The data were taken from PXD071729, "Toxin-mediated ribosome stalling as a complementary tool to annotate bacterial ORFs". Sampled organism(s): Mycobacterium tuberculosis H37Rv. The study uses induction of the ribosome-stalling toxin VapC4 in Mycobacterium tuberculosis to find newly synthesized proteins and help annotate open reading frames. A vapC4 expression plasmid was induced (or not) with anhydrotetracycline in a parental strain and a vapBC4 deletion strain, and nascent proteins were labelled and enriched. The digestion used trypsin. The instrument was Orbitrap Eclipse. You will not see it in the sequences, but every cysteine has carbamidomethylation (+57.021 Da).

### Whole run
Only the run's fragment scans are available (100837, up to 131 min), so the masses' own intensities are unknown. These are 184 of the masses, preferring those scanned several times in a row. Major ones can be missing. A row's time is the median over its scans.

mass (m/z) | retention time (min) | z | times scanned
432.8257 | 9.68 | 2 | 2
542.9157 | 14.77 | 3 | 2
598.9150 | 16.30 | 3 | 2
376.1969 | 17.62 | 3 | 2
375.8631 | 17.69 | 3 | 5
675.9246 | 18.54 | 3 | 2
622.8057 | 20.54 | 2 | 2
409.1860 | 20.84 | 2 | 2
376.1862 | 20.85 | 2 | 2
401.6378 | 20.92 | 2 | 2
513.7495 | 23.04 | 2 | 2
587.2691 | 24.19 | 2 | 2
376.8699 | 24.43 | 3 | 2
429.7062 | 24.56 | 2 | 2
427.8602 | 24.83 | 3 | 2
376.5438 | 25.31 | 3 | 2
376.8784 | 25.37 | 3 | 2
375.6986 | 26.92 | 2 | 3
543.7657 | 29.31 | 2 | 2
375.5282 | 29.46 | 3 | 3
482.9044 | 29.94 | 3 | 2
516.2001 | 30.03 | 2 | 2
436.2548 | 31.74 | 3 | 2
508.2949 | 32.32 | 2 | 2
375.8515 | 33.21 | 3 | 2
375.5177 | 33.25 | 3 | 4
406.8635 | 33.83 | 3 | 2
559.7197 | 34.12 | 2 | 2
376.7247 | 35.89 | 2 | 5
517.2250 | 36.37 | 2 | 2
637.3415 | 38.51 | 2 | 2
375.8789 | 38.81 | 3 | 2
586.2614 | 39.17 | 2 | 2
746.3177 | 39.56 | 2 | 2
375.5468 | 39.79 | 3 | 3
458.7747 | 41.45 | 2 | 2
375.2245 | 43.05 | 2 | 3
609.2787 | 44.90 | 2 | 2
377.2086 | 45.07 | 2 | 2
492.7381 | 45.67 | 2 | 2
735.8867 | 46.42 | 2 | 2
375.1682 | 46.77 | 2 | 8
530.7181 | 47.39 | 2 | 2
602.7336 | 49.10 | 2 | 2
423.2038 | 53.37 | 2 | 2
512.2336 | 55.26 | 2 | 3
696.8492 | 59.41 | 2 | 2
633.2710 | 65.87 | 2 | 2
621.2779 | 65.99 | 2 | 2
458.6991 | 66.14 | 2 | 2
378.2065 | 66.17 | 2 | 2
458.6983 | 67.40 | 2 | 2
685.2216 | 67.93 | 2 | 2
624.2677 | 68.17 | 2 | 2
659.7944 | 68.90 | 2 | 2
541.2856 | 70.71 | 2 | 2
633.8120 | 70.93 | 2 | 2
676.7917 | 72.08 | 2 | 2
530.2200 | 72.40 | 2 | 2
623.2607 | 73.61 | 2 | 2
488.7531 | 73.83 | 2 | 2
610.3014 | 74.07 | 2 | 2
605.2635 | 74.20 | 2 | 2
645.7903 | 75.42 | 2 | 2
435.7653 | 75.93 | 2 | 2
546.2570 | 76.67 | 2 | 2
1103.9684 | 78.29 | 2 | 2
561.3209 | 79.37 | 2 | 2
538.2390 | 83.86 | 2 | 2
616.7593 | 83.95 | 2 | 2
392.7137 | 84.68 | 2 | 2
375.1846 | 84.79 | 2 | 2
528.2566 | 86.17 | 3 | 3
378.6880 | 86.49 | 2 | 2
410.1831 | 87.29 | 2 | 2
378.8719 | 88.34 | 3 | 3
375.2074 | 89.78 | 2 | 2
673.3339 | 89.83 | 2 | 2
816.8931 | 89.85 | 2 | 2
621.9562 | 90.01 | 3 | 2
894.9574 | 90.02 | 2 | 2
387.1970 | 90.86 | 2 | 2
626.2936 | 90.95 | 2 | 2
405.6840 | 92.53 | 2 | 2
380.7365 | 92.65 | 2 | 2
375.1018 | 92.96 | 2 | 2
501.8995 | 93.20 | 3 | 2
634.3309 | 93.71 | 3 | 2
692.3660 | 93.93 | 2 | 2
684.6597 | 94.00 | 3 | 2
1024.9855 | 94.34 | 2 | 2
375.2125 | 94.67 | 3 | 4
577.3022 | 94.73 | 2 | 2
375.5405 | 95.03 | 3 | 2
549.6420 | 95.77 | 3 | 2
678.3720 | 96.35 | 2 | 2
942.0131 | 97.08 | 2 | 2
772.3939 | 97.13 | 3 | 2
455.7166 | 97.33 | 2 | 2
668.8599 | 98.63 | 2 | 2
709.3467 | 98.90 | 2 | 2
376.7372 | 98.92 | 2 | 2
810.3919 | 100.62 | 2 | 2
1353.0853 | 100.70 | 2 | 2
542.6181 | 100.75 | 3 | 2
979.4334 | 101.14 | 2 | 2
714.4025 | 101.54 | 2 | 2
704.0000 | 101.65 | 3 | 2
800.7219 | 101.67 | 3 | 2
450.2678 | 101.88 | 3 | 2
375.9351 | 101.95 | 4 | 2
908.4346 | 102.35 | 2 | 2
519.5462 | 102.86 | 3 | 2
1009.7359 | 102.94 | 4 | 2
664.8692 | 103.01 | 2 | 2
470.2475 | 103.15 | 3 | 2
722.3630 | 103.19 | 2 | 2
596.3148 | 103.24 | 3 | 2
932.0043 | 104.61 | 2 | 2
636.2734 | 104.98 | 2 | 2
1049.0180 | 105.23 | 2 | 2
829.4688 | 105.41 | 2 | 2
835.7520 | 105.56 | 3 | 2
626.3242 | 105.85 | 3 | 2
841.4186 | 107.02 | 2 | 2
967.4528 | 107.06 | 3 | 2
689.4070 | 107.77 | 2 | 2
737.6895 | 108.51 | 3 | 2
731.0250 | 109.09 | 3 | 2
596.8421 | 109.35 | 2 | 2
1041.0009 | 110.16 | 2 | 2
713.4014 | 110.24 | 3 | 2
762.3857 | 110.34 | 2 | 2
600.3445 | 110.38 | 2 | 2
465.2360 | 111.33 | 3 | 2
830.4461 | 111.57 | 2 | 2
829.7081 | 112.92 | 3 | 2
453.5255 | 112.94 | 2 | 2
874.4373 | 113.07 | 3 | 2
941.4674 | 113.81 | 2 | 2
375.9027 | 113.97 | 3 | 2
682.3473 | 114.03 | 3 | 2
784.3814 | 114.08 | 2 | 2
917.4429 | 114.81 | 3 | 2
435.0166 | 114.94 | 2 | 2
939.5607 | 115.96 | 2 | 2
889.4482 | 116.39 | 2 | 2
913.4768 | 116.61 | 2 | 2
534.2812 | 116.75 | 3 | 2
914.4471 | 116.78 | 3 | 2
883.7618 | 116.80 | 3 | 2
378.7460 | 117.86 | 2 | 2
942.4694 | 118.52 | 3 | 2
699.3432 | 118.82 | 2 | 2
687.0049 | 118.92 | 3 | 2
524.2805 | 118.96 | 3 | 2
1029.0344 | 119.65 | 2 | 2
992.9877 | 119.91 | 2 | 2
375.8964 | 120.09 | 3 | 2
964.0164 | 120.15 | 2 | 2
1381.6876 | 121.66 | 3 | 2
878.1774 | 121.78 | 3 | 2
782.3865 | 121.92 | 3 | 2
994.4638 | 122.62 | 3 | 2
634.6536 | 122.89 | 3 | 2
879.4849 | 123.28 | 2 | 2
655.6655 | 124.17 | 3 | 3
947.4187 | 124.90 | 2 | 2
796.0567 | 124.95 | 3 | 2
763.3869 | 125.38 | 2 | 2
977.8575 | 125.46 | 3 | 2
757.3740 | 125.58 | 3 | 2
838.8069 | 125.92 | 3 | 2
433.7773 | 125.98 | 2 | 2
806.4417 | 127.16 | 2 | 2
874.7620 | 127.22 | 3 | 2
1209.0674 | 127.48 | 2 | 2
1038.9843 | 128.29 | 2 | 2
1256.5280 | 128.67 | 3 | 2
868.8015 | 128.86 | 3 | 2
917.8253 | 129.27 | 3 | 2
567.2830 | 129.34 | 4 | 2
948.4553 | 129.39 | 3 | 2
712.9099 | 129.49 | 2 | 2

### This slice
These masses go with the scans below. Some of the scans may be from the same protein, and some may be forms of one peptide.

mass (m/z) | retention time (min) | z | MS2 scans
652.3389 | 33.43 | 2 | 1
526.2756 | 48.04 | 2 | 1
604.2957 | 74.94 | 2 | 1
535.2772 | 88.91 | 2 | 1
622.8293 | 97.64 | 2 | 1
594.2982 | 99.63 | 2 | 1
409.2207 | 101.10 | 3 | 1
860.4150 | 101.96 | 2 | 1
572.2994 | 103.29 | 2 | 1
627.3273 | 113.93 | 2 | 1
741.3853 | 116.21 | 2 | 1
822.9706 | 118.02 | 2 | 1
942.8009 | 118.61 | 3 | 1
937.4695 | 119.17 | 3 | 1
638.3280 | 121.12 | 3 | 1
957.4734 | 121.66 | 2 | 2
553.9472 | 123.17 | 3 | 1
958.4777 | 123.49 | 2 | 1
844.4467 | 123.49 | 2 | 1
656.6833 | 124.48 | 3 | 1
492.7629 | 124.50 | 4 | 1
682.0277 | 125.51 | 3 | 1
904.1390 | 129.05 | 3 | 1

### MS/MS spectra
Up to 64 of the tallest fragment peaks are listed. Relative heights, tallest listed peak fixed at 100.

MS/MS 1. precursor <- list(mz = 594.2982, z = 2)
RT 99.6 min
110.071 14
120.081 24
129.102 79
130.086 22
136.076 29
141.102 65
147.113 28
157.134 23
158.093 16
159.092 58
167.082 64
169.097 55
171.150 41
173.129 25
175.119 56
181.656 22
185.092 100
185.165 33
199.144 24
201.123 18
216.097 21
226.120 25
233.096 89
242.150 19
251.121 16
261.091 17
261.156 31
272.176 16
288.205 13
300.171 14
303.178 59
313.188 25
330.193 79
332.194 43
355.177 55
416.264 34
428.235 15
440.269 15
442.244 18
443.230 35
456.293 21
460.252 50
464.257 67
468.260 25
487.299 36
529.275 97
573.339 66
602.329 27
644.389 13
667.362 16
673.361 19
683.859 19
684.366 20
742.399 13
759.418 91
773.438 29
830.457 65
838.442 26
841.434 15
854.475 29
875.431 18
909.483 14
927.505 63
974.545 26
Fragment annotation: y1 +K (147.113), y2 +N (261.156), y3 +A (332.194), y4 +Q (460.252), y5 +L (573.339), y6 +W (759.418), y7 +A (830.457), y8 +P (927.505), y8++ (464.257), b2 +EM (261.091), y1-H2O (129.102), y1-NH3 (130.086), y4-H2O (442.244), y4-NH3 (443.230), a2 (233.096), LQA internal (313.188), PAW internal (355.177), PAWL internal (468.260), PAWLQA internal (667.362), imm W (159.092)
Call: EMPAWLQANK - confident, 99%
From: Diacylglycerol acyltransferase/mycolyltransferase Ag85C (fbpC, P9WQN9)

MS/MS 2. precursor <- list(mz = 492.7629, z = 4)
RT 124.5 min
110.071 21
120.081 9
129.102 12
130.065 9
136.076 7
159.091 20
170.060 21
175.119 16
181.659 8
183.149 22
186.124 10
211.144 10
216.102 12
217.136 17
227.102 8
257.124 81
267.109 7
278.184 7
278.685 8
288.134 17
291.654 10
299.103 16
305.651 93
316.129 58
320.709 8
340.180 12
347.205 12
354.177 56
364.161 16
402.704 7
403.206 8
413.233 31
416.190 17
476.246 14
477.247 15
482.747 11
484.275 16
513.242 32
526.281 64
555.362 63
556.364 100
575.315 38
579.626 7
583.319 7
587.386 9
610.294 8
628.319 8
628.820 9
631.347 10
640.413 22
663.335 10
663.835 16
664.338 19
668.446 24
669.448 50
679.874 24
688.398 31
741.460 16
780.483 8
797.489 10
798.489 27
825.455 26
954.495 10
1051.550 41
Fragment annotation: y1 +R (175.119), y3 +AT (347.205), y4 +E (476.246), y5 +V (575.315), y6 +I (688.398), y7 +H (825.455), y7++ (413.233), y8 +E (954.495), y9 +P (1051.550), y9++ (526.281), y11++ +PL (631.347), y12++ +P (679.874), b4 (416.190), b5 +P (513.242), b5++ (257.124), b6 +P (610.294), b6++ (305.651), b7++ +P (354.177), b8++ +P (402.704), PL-CO internal (183.149), PL internal (211.144), PE internal (227.102), EH internal (267.109), PEH internal (364.161), LPEH internal (477.247), imm H (110.071)
Call: GSDRPPPPLPEHIVEATR - confident, 99%
From: Phosphoribosylaminoimidazole-succinocarboxamide synthase (purC, P9WHN1)

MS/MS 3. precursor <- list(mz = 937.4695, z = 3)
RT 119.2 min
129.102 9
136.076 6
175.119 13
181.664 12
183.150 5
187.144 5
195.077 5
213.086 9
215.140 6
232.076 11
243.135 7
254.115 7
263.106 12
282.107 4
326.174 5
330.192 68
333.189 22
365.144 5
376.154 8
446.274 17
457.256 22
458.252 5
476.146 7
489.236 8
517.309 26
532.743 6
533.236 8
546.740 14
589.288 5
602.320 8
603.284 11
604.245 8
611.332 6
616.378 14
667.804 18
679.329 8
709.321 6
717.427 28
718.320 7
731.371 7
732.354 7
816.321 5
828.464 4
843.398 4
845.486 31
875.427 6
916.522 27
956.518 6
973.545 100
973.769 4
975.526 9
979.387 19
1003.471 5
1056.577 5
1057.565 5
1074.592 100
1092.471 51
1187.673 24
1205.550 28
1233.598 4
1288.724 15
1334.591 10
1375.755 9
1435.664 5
Fragment annotation: y1 +R (175.119), y3 +GT (333.189), y4 +L (446.274), y5 +A (517.309), y6 +V (616.378), y7 +T (717.427), y8 +Q (845.486), y9 +A (916.522), y10 +G (973.545), y11 +T (1074.592), y12 +L (1187.673), y13 +T (1288.724), y14 +S (1375.755), b2 +AC (232.076), b4 +ED (476.146), b5 +K (604.245), b7 +PD (816.321), b8 +Y (979.387), b9 +L (1092.471), b9++ (546.740), b10 +I (1205.550), b10++ (603.284), b11 +E (1334.591), b11++ (667.804), b12++ +T (718.320), y8-NH3 (828.464), y10-NH3 (956.518), y11-H2O (1056.577), y11-NH3 (1057.565), b12-H2O++ (709.321), TL-CO internal (187.144), PD internal (213.086), TL internal (215.140), IE internal (243.135), PDY internal (376.154), PDYL internal (489.236), PDYLI internal (602.320), imm Y (136.076)
Call: ACEDKPDYLIETSTLTGAQTVALGTR - confident, 99%
From: Probable cytosol aminopeptidase (pepA, P9WHT3)

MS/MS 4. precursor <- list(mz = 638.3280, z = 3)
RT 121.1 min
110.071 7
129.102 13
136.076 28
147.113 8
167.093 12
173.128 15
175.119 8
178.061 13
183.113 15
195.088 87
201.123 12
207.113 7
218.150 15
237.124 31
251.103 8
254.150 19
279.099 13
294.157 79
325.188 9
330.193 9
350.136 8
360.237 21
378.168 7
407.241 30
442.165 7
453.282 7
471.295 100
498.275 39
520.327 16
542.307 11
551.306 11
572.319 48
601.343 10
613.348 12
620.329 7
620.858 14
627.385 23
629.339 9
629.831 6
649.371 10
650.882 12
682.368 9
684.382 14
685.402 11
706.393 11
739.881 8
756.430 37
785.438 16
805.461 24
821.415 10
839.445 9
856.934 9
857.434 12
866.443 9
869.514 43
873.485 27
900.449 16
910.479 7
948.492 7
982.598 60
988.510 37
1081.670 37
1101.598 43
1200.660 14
Fragment annotation: y1 +R (175.119), y3 +KG (360.237), y5 +PD (572.319), y6 +I (685.402), y8 +ST (873.485), y9 +D (988.510), y10 +L (1101.598), y10++ (551.306), y11 +V (1200.660), y12++ +Y (682.368), y13++ +D (739.881), y14++ +Y (821.415), y15++ +A (856.934), y16++ +S (900.449), b2 +IS (201.123), b2-H2O (183.113), b3-H2O (254.150), a2 (173.128), AYD internal (350.136), DYV internal (378.168), YDY internal (442.165), imm Y (136.076), y15++ 13C (857.434)
Call: ISAYDYVLDSTIPDKGR - confident, 99%
From: Phosphoribosylaminoimidazole-succinocarboxamide synthase (purC, P9WHN1)
Likely interfering peptide: GHVLLEGVPGVAK (2+, m/z 638.38): y1 (147.113), b2 (195.088), y2 (218.150), b3 (294.157), b4 (407.241), y5 (471.295), b5 (520.327), y7 (627.385), b6 (649.371), b7 (706.393), y8 (756.430), b8 (805.461), y9 (869.514), y10 (982.598), y11 (1081.670)

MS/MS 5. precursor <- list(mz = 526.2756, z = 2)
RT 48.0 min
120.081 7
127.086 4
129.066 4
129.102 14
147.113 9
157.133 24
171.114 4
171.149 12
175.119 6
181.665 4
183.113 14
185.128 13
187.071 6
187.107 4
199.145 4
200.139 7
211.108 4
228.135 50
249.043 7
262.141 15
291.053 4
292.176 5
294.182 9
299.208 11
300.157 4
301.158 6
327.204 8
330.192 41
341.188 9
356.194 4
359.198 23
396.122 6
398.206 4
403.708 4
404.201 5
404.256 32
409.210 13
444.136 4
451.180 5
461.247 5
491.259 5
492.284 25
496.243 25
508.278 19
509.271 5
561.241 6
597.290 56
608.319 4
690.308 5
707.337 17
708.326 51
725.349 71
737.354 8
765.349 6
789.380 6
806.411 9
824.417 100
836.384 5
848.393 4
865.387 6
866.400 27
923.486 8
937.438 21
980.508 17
Fragment annotation: y1 +K (147.113), y2 +D (262.141), y3 +F (409.210), y4 +S (496.243), y5 +T (597.290), y6 +Q (725.349), y7 +V (824.417), y8 +V (923.486), y9 +G (980.508), b2 +AG (129.066), b3 +V (228.135), b4 +V (327.204), y1-H2O (129.102), y6-H2O (707.337), y6-NH3 (708.326), y7-H2O (806.411), y7-H2O++ (403.708), y7-NH3++ (404.201), a3 (200.139), a4 (299.208), VV-CO internal (171.149), VV internal (199.145), TSFD internal (451.180), imm F (120.081)
Call: AGVVQTSFDK - confident, 99%
From: Phosphoribosylaminoimidazole-succinocarboxamide synthase (purC, P9WHN1)

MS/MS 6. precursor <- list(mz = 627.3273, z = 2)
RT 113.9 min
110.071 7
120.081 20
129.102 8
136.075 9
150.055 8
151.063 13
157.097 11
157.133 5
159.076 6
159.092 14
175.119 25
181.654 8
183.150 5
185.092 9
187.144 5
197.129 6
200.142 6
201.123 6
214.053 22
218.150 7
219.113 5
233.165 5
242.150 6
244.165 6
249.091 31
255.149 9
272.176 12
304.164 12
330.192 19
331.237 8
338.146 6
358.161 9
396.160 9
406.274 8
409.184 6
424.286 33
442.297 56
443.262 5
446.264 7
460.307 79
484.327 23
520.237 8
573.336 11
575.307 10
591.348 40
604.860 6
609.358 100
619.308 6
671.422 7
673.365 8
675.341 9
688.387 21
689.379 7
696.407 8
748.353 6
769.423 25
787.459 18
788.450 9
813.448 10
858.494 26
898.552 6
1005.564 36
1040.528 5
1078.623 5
Fragment annotation: y2 +AK (218.150), y3 +I (331.237), y4 +D (446.264), y5 +E (575.307), y6 +L (688.387), y7 +V (787.459), y8 +A (858.494), y9 +F (1005.564), b2 +TM[Oxidation] (249.091), b3 +F (396.160), y1-H2O (129.102), y2-H2O (200.142), y2-NH3 (201.123), b2-CH4SO (185.092), LED internal (358.161), imm F (120.081)
Call: TM[Oxidation]FAVLEDIAK - confident, 99%
From: Probable cytosol aminopeptidase (pepA, P9WHT3)

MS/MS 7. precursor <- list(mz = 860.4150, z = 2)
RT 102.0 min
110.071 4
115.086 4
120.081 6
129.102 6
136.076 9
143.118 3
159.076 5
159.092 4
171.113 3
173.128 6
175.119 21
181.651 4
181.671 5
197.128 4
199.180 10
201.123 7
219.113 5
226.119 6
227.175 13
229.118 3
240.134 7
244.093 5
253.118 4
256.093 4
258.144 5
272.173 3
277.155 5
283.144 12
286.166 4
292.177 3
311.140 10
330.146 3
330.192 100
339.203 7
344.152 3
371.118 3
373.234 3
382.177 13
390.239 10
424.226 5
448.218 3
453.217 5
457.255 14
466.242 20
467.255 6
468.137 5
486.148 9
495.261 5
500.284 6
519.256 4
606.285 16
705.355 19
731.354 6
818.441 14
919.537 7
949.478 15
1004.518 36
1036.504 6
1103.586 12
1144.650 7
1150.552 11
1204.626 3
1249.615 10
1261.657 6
Fragment annotation: y1 +R (175.119), y4 +SGE (448.218), y5 +A (519.256), y6 +S (606.285), y7 +V (705.355), y8 +L (818.441), y9 +W (1004.518), y10 +V (1103.586), y11 +T (1204.626), y12 +G (1261.657), b2 +ID (229.118), b3 +D (344.152), a2 (201.123), GTV-H2O internal (240.134), GTV internal (258.144), imm W (159.092)
Call: IDDDGTVWLVSASGER - confident, 99%
From: Conserved alanine and arginine rich protein (Rv2731, I6XF60)

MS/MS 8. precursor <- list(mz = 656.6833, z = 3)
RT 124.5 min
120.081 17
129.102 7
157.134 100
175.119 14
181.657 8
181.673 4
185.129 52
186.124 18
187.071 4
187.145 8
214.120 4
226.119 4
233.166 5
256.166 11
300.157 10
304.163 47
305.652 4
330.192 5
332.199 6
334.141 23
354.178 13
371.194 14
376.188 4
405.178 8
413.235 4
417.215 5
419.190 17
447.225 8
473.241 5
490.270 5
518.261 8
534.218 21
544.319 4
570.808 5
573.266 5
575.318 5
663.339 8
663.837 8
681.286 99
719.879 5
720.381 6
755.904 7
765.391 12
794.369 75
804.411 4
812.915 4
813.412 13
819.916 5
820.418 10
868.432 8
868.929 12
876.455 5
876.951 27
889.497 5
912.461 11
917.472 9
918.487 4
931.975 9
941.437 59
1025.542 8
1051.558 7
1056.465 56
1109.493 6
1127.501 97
The same neutral mass as scan 2, in a different charge state and at about the same time. The peaks in common include scan 2's b6++, b7++, y1, y5, y7++ and y9.
Fragment annotation: y1 +R (175.119), y5 (575.318), y7++ +HI (413.235), y9 +PE (1051.558), b6++ (305.652), b7++ +P (354.178), b8 +P (804.411)
Call: GSDRPPPPLPEHIVEATR - probable, 90%
From: Phosphoribosylaminoimidazole-succinocarboxamide synthase (purC, P9WHN1)
Likely interfering peptide: ALADFLFDDER (2+, m/z 656.32): b2 (185.129), b3 (256.166), y2 (304.163), b4 (371.194), y3 (419.190), b5 (518.261), y4 (534.218), y5 (681.286), y6 (794.369), y7 (941.437), y8 (1056.465), y9 (1127.501)

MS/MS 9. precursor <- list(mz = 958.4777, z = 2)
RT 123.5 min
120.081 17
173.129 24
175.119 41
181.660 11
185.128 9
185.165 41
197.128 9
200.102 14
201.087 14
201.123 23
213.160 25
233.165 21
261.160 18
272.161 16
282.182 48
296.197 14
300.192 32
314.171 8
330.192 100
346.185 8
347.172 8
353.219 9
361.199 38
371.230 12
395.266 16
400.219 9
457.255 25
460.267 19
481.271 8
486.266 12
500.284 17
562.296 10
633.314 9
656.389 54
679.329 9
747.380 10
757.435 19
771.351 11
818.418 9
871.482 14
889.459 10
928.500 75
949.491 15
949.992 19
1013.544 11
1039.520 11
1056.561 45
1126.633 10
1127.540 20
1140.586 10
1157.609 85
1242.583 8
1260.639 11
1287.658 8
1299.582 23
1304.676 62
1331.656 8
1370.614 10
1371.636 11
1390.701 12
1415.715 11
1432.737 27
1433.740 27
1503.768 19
Fragment annotation: y4 (562.296), y6 +NA (747.380), y7 +A (818.418), y8 +A (889.459), y11 +EEL (1260.639), y12 +A (1331.656), b2 +EA (201.087), b3 +L (314.171)
Call: EALAAEAEELAANATQWK - probable, 90%
From: Conserved alanine and arginine rich protein (Rv2731, I6XF60)
Likely interfering peptide: VISIAQFTQGNTPVVWR (2+, m/z 958.52): y1 (175.119), b2 (213.160), b3 (300.192), y2 (361.199), y3 (460.267), y5 (656.389), y6 (757.435), y7 (871.482), y8 (928.500), y9 (1056.561), y10 (1157.609), y11 (1304.676), y12 (1432.737), y13 (1503.768)

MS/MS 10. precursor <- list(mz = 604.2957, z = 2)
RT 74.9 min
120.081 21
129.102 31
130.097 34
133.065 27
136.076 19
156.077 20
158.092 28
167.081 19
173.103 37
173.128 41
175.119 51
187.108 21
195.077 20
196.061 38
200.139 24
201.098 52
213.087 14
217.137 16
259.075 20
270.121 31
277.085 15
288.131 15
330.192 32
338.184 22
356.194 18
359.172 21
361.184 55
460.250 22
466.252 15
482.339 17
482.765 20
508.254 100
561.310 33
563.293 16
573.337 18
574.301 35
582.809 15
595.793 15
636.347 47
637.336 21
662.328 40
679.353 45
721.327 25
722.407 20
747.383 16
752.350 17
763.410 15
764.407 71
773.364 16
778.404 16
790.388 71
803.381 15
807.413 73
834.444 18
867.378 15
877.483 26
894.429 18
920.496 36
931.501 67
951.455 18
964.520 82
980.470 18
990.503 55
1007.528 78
Fragment annotation: y4 (460.250), y5 +L (573.337), y6 +W[Trp->Kynurenin] (763.410), y7 +A (834.444), y8 +P (931.501), y8++ (466.252), b2 +EM[Oxidation] (277.085), y1-H2O (129.102), b2-CH4SO (213.087), b2-H2O (259.075)
Call: EM[Oxidation]PAW[Trp->Kynurenin]LQANK - possible, 40%
From: Diacylglycerol acyltransferase/mycolyltransferase Ag85C (fbpC, P9WQN9), if the peptide is right

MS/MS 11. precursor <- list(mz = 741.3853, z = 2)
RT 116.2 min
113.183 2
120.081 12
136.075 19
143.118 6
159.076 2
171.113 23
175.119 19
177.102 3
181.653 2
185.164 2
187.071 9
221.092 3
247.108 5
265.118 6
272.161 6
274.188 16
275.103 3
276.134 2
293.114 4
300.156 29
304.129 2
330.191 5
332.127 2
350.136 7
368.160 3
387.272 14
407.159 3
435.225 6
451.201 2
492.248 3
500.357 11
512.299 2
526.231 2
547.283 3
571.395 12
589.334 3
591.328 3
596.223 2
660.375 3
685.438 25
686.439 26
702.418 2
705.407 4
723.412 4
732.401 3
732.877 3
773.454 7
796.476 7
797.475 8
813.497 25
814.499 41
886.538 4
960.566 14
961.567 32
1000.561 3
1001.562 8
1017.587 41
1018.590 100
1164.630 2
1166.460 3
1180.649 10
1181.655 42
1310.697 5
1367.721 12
Fragment annotation: y1 +R (175.119), y5 (547.283), y6 +L (660.375), y7 +L (773.454), y8 +L (886.538), y9++ +H (512.299), b5 (596.223), parent-NH3++ (732.877)
Call: VDDEHLLLVASDR - probable, 90%
From: Phosphoribosylaminoimidazole-succinocarboxamide synthase (purC, P9WHN1)
Likely interfering peptide: LGEYGFQNALIVR (2+, m/z 740.40): b2 (171.113), y2 (274.188), b3 (300.156), y3 (387.272), y4 (500.357), y5 (571.395), y6 (685.438), y7 (813.497), y8 (960.566), y9 (1017.587), y10 (1180.649)

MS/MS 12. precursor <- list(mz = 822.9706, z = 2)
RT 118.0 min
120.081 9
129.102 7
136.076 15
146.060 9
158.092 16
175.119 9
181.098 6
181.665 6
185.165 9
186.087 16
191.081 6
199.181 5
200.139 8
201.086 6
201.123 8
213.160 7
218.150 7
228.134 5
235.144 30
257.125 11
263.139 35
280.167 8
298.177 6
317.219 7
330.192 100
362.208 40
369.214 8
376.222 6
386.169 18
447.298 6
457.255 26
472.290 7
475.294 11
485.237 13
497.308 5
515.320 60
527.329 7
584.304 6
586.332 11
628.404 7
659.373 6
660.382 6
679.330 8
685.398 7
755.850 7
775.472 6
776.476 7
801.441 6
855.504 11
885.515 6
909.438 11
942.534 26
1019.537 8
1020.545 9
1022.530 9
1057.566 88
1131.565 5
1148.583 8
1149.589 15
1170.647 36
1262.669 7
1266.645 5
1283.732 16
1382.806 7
Fragment annotation: none made
Call: none found
A peptide near this m/z would explain some peaks: YVVLINGSLVNPSLR (2+, m/z 822.48): y1 (175.119), b2 (263.139), b3 (362.208), y4 (472.290), b4 (475.294), y5 (586.332), y6 (685.398), y8 (885.515), y9 (942.534)

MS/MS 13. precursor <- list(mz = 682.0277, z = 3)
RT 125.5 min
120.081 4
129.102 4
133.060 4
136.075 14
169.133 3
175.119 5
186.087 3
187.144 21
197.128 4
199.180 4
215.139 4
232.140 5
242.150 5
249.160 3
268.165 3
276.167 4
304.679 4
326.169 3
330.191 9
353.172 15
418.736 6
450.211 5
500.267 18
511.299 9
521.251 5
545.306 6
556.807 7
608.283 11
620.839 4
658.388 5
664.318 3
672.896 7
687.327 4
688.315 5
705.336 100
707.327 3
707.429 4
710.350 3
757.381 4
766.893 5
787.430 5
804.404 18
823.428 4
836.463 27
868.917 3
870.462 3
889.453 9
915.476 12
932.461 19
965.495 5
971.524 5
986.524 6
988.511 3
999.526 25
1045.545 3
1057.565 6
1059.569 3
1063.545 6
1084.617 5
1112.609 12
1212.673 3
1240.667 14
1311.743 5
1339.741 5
Fragment annotation: y1 +R (175.119), y2 +G (232.140), y4 +SM (450.211), y5 +A (521.251), y6 +S (608.283), y7 +P (705.336), y7++ (353.172), y8 +V (804.404), y9 +Q (932.461), y10 +L (1045.545), b5 (511.299), b6++ +P (304.679), b8 +VE (836.463), b8++ (418.736), b9 +Y (999.526), b9++ (500.267), b10 +L (1112.609), b10++ (556.807), b11 +Q (1240.667), b11++ (620.839), b12 +V (1339.741), y7-H2O (687.327), y7-NH3 (688.315), y13-NH3++ (710.350), a9 (971.524), a10 (1084.617), a11 (1212.673), a12 (1311.743), PV-CO internal (169.133), PV internal (197.128), LQ internal (242.150), PGL internal (268.165), PVE internal (326.169), imm Y (136.075)
Call: SRPGLPVEYLQVPSASMGR - confident, 99%
From: Diacylglycerol acyltransferase/mycolyltransferase Ag85C (fbpC, P9WQN9)

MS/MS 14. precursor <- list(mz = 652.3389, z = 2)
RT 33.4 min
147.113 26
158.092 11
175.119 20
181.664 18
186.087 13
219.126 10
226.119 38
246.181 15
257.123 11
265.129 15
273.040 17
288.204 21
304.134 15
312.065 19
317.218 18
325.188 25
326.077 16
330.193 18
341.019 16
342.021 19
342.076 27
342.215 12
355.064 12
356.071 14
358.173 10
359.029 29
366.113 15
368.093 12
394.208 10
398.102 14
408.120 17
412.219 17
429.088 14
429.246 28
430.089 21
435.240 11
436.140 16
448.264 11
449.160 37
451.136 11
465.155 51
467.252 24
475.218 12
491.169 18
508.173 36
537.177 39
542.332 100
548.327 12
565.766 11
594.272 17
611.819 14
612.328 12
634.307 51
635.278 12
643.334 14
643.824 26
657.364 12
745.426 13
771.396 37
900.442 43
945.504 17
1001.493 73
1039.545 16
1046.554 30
Fragment annotation: y1 +R (175.119), y2 +L (288.204), y6 (745.426), y8 +AE (945.504), y9 +T (1046.554), b2 +NA (186.087), b3 +A (257.123), b4 +T (358.173), a2 (158.092), parent-NH3++ (643.334)
Call: NAATAEKEAELR as its M+1 isotope - likely, 70%
From: Conserved alanine and arginine rich protein (Rv2731, I6XF60), if the peptide is right

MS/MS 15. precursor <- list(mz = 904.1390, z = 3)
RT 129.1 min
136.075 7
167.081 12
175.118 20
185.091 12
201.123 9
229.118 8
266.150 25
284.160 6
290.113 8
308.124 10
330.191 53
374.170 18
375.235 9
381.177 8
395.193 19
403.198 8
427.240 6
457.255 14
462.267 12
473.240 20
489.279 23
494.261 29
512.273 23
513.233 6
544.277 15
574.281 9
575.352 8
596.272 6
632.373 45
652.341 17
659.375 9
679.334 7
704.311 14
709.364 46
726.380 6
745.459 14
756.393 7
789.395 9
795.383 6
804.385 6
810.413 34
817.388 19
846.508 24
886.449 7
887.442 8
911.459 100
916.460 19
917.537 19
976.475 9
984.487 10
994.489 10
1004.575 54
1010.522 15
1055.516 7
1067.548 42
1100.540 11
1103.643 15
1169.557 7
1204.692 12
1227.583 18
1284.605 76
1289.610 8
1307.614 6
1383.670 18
Fragment annotation: y1 +R (175.118), y3 +SL (375.235), y4 +S (462.267), y5 +L (575.352), y6 +G (632.373), y7 +L (745.459), y8 +T (846.508), y9 +A (917.537), y10 +S (1004.575), y11 +V (1103.643), y12 +T (1204.692), b3 +YGS (308.124), b9 (994.489), b12 +PSE (1307.614), b3-H2O (290.113), b4-H2O (403.198), b9-H2O (976.475), b12-H2O (1289.610), FEP internal (374.170), PSEAQ internal (513.233), imm Y (136.075)
Call: YGSLPLSFEPSEAQTVSATLGLSSLR - confident, 99%
From: Protein translocase subunit SecD (secD, P9WGP1)
Likely interfering peptide: IDPSVPFEVACLVGCGVTTGYGSAVR (3+, m/z 904.44): b2 (229.118), y5 (489.279), b5 (512.273), y6 (652.341), y7 (709.364), b7 (756.393), y8 (810.413), y9 (911.459), y10 (1010.522), y11 (1067.548), y12 (1227.583), y13 (1284.605), y14 (1383.670)

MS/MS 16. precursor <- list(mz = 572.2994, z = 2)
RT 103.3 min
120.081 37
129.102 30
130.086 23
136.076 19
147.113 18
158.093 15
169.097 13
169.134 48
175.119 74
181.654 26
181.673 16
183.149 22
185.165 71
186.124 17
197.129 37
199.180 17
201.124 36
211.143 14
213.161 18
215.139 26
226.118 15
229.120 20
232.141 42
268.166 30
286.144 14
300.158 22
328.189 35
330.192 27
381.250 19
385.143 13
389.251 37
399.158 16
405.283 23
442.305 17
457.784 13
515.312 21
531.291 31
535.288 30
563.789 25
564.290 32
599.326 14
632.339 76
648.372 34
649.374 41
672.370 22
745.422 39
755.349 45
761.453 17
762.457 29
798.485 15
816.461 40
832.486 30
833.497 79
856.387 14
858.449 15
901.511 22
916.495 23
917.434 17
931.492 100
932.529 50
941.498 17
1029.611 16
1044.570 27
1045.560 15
Fragment annotation: y1 +R (175.119), y3 +TI (389.251), y6 +PAD (672.370), y7 +W (858.449), b6 (755.349), y1-NH3 (158.093), parent-NH3++ (563.789), parent-NH3++ 13C (564.290)
Call: REWPADTIR - probable, 90%
From: Probable cytosol aminopeptidase (pepA, P9WHT3)
Likely interfering peptide: VLDALTALDGR (2+, m/z 572.32): b2 (213.161), y2 (232.141), b3 (328.189), y5 (531.291), y6 (632.339), y7 (745.422), y8 (816.461), y9 (931.492), y10 (1044.570)

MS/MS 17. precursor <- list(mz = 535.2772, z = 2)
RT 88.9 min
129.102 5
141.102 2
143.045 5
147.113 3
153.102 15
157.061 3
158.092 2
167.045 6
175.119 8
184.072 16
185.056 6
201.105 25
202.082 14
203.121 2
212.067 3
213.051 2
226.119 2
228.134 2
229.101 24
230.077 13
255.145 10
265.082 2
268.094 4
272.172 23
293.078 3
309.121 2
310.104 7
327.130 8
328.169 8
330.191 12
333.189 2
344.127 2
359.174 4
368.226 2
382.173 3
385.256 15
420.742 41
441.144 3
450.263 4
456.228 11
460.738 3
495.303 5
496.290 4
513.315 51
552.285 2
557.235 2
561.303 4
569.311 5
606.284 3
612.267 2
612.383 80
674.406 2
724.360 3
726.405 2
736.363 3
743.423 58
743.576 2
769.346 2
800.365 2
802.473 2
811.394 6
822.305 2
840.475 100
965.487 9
Fragment annotation: y1 +R (175.119), y2 +P (272.172), y3 +I (385.256), y4 +Q (513.315), y5 +V (612.383), y6 +M (743.423), y7 +P (840.475), y7++ (420.742), b2 +ND (230.077), b3 +P (327.130), b5 +MV (557.235), y1-NH3 (158.092), y2-NH3 (255.145), y3-NH3 (368.226), y4-H2O (495.303), y4-NH3 (496.290), b2-H2O (212.067), b2-NH3 (213.051), b3-H2O (309.121), b3-NH3 (310.104), b4-NH3 (441.144), a2 (202.082), PM-CO internal (201.105), VQ internal (228.134), PM internal (229.101), PMV internal (328.169), DPM internal (344.127), MVQ internal (359.174), PMVQ internal (456.228), PMVQI internal (569.311)
Call: NDPMVQIPR - confident, 99%
From: Diacylglycerol acyltransferase/mycolyltransferase Ag85C (fbpC, P9WQN9)

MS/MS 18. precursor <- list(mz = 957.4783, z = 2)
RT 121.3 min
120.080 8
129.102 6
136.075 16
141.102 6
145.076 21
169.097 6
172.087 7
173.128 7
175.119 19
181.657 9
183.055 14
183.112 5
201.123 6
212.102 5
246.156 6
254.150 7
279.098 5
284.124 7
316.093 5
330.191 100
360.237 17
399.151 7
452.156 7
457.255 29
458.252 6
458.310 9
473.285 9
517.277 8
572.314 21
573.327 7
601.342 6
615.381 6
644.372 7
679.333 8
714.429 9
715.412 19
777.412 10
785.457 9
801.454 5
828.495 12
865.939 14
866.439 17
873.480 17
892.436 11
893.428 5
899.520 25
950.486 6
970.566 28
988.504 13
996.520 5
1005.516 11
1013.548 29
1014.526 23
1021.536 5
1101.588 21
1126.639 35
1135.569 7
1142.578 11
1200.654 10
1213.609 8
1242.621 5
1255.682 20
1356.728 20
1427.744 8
Fragment annotation: y1 +R (175.119), y3 +KG (360.237), y5 +PD (572.314), y8 +STI (873.480), y9 +D (988.504), y10 +L (1101.588), y11 +V (1200.654), b2 +IS (201.123), y4-H2O (457.255), b2-H2O (183.112), b3-H2O (254.150), a2 (173.128), imm Y (136.075)
Call: ISAYDYVLDSTIPDKGR as its M+1 isotope - probable, 90%
From: Phosphoribosylaminoimidazole-succinocarboxamide synthase (purC, P9WHN1)

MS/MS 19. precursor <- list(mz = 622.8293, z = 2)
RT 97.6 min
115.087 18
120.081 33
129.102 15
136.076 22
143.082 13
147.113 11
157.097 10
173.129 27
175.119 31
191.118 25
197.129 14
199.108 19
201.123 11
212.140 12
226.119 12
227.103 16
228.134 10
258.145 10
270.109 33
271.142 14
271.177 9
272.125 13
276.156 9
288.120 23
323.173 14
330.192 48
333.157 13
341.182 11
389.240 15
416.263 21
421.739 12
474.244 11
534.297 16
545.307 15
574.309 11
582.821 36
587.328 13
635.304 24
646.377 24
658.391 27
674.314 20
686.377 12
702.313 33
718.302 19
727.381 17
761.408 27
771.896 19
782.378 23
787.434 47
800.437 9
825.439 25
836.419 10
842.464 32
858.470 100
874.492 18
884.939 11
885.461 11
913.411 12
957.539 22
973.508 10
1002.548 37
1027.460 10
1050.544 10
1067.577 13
Fragment annotation: y1 +R (175.119), y4 +AGL (416.263), y5 +E (545.307), y6 +I (658.391), y7 +E (787.434), y8 +A (858.470), y9 +V (957.539), b3 +ADT (288.120), y2-NH3 (271.177), b3-H2O (270.109)
Call: ADTVAEIEAGLR - confident, 99%
From: Probable cytosol aminopeptidase (pepA, P9WHT3)
Likely interfering peptide: AAVGALDGSLLEK (2+, m/z 622.35): b2 (143.082), y1 (147.113), y2 (276.156), y3 (389.240), y6 (646.377), y7 (761.408), y8 (874.492), y10 (1002.548)

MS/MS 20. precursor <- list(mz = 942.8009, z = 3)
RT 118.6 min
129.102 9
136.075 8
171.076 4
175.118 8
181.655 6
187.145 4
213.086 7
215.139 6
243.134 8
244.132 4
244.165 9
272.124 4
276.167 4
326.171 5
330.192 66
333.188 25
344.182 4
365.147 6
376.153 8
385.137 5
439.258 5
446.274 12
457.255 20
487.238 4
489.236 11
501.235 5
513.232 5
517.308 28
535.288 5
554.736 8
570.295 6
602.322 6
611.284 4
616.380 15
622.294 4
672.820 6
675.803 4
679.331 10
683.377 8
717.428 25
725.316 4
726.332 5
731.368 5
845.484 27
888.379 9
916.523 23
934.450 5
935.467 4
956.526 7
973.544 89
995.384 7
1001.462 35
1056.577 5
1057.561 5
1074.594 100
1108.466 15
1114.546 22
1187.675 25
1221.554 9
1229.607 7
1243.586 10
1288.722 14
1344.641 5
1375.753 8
Relative to scan 3, this peptide measures about 15.99 Da heavier. Shared peaks include that scan's y7, y8, y9, y10, y11, y12, y13 and y14. Moved by the same mass, divided by the ion's charge: scan 3's b8 to 995.384, b9 to 1108.466, b9++ to 554.736, b10 to 1221.554, b10++ to 611.284.
Fragment annotation: y1 +R (175.118), y2 +T (276.167), y3 +G (333.188), y4 +L (446.274), y5 +A (517.308), y6 +V (616.380), y7 +T (717.428), y8 +Q (845.484), y9 +A (916.523), y10 +G (973.544), y11 +T (1074.594), y12 +L (1187.675), y13 +T (1288.722), y14 +S (1375.753), b8 (995.384), b9 +L (1108.466), b9++ (554.736), b10 +I (1221.554), b10++ (611.284), b11++ +E (675.803), b12++ +T (726.332), y10-NH3 (956.526), y11-H2O (1056.577), y11-NH3 (1057.561), TL-CO internal (187.145), TL internal (215.139), IE internal (243.134), DK internal (244.132), IET-H2O internal (326.171), IET internal (344.182), imm Y (136.075)
Call: ACEDKP[Oxidation]DYLIETSTLTGAQTVALGTR - likely, 65%
From: Probable cytosol aminopeptidase (pepA, P9WHT3), if the peptide is right

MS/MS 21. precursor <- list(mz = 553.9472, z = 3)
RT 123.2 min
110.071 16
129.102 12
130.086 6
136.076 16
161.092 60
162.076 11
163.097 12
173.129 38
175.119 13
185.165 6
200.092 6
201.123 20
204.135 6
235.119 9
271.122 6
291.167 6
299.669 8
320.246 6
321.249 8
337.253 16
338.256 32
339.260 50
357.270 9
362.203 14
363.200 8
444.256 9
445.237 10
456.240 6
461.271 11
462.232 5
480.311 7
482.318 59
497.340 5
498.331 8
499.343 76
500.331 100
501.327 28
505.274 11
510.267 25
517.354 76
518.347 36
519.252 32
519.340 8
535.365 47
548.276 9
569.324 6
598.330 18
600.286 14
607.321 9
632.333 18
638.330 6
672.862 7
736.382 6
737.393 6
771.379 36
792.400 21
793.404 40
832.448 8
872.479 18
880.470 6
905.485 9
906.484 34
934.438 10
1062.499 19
Fragment annotation: y2 +GK (204.135), y3 +S (291.167), y4 +A (362.203), y5 +V (461.271), y6 +H (598.330), y6++ (299.669), y8++ +YQ (445.237), y12++ (638.330), y14+++ +RP (510.267), b4 (456.240), b5 +L (569.324), b7 +SD (771.379), b8 +Y (934.438), b9 +Q (1062.499), b10++ +H (600.286), y1-H2O (129.102), y1-NH3 (130.086), b2-NH3 (271.122), parent-NH3+++ (548.276), imm H (110.071), imm Y (136.076)
Call: MRPALSDYQHVASGK - confident, 99%
From: Phosphoribosylaminoimidazole-succinocarboxamide synthase (purC, P9WHN1)

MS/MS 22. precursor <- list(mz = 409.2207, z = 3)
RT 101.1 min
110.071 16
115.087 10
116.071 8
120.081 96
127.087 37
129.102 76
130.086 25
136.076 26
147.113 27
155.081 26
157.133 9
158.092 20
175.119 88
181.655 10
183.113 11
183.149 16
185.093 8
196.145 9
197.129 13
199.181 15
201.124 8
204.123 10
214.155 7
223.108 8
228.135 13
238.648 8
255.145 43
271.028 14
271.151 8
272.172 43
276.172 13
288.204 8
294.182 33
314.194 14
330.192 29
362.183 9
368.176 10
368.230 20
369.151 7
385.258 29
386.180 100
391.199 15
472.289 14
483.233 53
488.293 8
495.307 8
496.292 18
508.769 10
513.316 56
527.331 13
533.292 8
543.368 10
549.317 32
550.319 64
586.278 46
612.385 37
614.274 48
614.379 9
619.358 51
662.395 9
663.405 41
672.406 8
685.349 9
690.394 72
Compared with scan 17, this peptide measures about 156.10 Da heavier. The peaks in common include that scan's y1, y2, y3, y4 and y5. Shifted by that mass: scan 17's b2 to 386.180 (b3 here), b3 to 483.233 (b4 here).
Fragment annotation: y1 +R (175.119), y2 +P (272.172), y3 +I (385.258), y4 +Q (513.316), y5 +V (612.385), b2 +RN (271.151), b3 +D (386.180), b4 +P (483.233), b5 +M (614.274), y1-NH3 (158.092), y2-NH3 (255.145), y3-NH3 (368.230), y4-H2O (495.307), y4-NH3 (496.292), b3-NH3 (369.151), a5 (586.278)
Call: RNDPMVQIPR - confident, 99%
From: Diacylglycerol acyltransferase/mycolyltransferase Ag85C (fbpC, P9WQN9)

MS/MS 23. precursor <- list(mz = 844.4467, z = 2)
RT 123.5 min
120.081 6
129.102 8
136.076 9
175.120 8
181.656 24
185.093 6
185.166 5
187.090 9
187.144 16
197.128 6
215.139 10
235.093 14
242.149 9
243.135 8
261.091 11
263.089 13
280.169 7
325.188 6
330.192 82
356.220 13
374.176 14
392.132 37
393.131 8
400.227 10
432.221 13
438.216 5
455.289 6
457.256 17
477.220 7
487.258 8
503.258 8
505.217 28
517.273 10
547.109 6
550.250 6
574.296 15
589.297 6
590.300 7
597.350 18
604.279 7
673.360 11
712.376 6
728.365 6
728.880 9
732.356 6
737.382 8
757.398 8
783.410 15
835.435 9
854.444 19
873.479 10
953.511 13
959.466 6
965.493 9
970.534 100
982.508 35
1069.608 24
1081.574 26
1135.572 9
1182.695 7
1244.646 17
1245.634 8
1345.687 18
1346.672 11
Fragment annotation: y1 +R (175.120), y5 (597.350), y6 +D (712.376), y7 +A (783.410), y8 +A (854.444), y9 +Q (982.508), y10 +V (1081.574), y11 +Y (1244.646), y12 +T (1345.687), y13++ +Q (737.382), b2 +TL (215.139), b14++ (757.398), y9-NH3 (965.493), y13-H2O++ (728.365), b2-H2O (197.128), b3-H2O (325.188), b5-H2O (589.297), b9-NH3 (959.466), a2 (187.144), parent-H2O++ (835.435), imm Y (136.076)
Call: TLQTYVQAADHALTR - confident, 99%
From: Phosphoribosylaminoimidazole-succinocarboxamide synthase (purC, P9WHN1)
Likely interfering peptide: MMEILVPSIVAANGNK (2+, m/z 843.95): b2 (263.089), b3 (392.132), y4 (432.221), y5 (503.258), b4 (505.217), y6 (574.296), y7 (673.360), y9 (873.479), y10 (970.534), y11 (1069.608), y12 (1182.695)

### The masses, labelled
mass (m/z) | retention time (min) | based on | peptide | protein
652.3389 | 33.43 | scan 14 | NAATAEKEAELR as its M+1 isotope (uncertain) | Conserved alanine and arginine rich protein (I6XF60), if the peptide is right
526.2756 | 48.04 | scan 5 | AGVVQTSFDK | purC
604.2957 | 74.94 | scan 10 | EM[Oxidation]PAW[Trp->Kynurenin]LQANK (only a guess) | fbpC, if the peptide is right
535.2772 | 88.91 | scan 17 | NDPMVQIPR | fbpC
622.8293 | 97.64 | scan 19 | ADTVAEIEAGLR | pepA
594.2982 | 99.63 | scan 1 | EMPAWLQANK | fbpC
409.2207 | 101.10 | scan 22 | RNDPMVQIPR | fbpC
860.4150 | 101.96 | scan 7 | IDDDGTVWLVSASGER | Conserved alanine and arginine rich protein (I6XF60)
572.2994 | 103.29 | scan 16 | REWPADTIR | pepA
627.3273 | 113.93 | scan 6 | TM[Oxidation]FAVLEDIAK | pepA
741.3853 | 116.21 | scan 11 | VDDEHLLLVASDR | purC
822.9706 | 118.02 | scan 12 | unassigned | -
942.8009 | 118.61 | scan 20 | ACEDKP[Oxidation]DYLIETSTLTGAQTVALGTR (uncertain) | pepA, if the peptide is right
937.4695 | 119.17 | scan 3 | ACEDKPDYLIETSTLTGAQTVALGTR | pepA
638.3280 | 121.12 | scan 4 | ISAYDYVLDSTIPDKGR | purC
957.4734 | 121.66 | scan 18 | ISAYDYVLDSTIPDKGR as its M+1 isotope | purC
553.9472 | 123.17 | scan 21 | MRPALSDYQHVASGK | purC
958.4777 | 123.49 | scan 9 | EALAAEAEELAANATQWK | Conserved alanine and arginine rich protein (I6XF60)
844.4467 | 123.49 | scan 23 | TLQTYVQAADHALTR | purC
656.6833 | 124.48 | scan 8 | GSDRPPPPLPEHIVEATR | purC
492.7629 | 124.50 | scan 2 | GSDRPPPPLPEHIVEATR | purC
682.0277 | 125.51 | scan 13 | SRPGLPVEYLQVPSASMGR | fbpC
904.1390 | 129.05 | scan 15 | YGSLPLSFEPSEAQTVSATLGLSSLR | secD

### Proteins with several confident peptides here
- Scans 1, 13, 17 and 22: 4 peptides of Diacylglycerol acyltransferase/mycolyltransferase Ag85C (fbpC, P9WQN9). These scans cover residues 48-66, 148-157 and 234-243 of its 340 residues. Scan 10 may belong here too.
- Scans 2, 4, 5, 8, 11, 18, 21 and 23: 6 peptides of Phosphoribosylaminoimidazole-succinocarboxamide synthase (purC, P9WHN1). These scans cover residues 1-15, 22-51, 176-190, 231-240 and 257-274 of its 297 residues.
- Scans 3, 6, 16 and 19: 4 peptides of Probable cytosol aminopeptidase (pepA, P9WHT3). These scans cover residues 54-65, 99-107, 375-400 and 503-513 of its 515 residues. Scan 20 may belong here too.
- Scans 7 and 9: 2 peptides of Conserved alanine and arginine rich protein (Rv2731, I6XF60). These scans cover residues 57-72 and 174-191 of its 450 residues. Scan 14 may belong here too.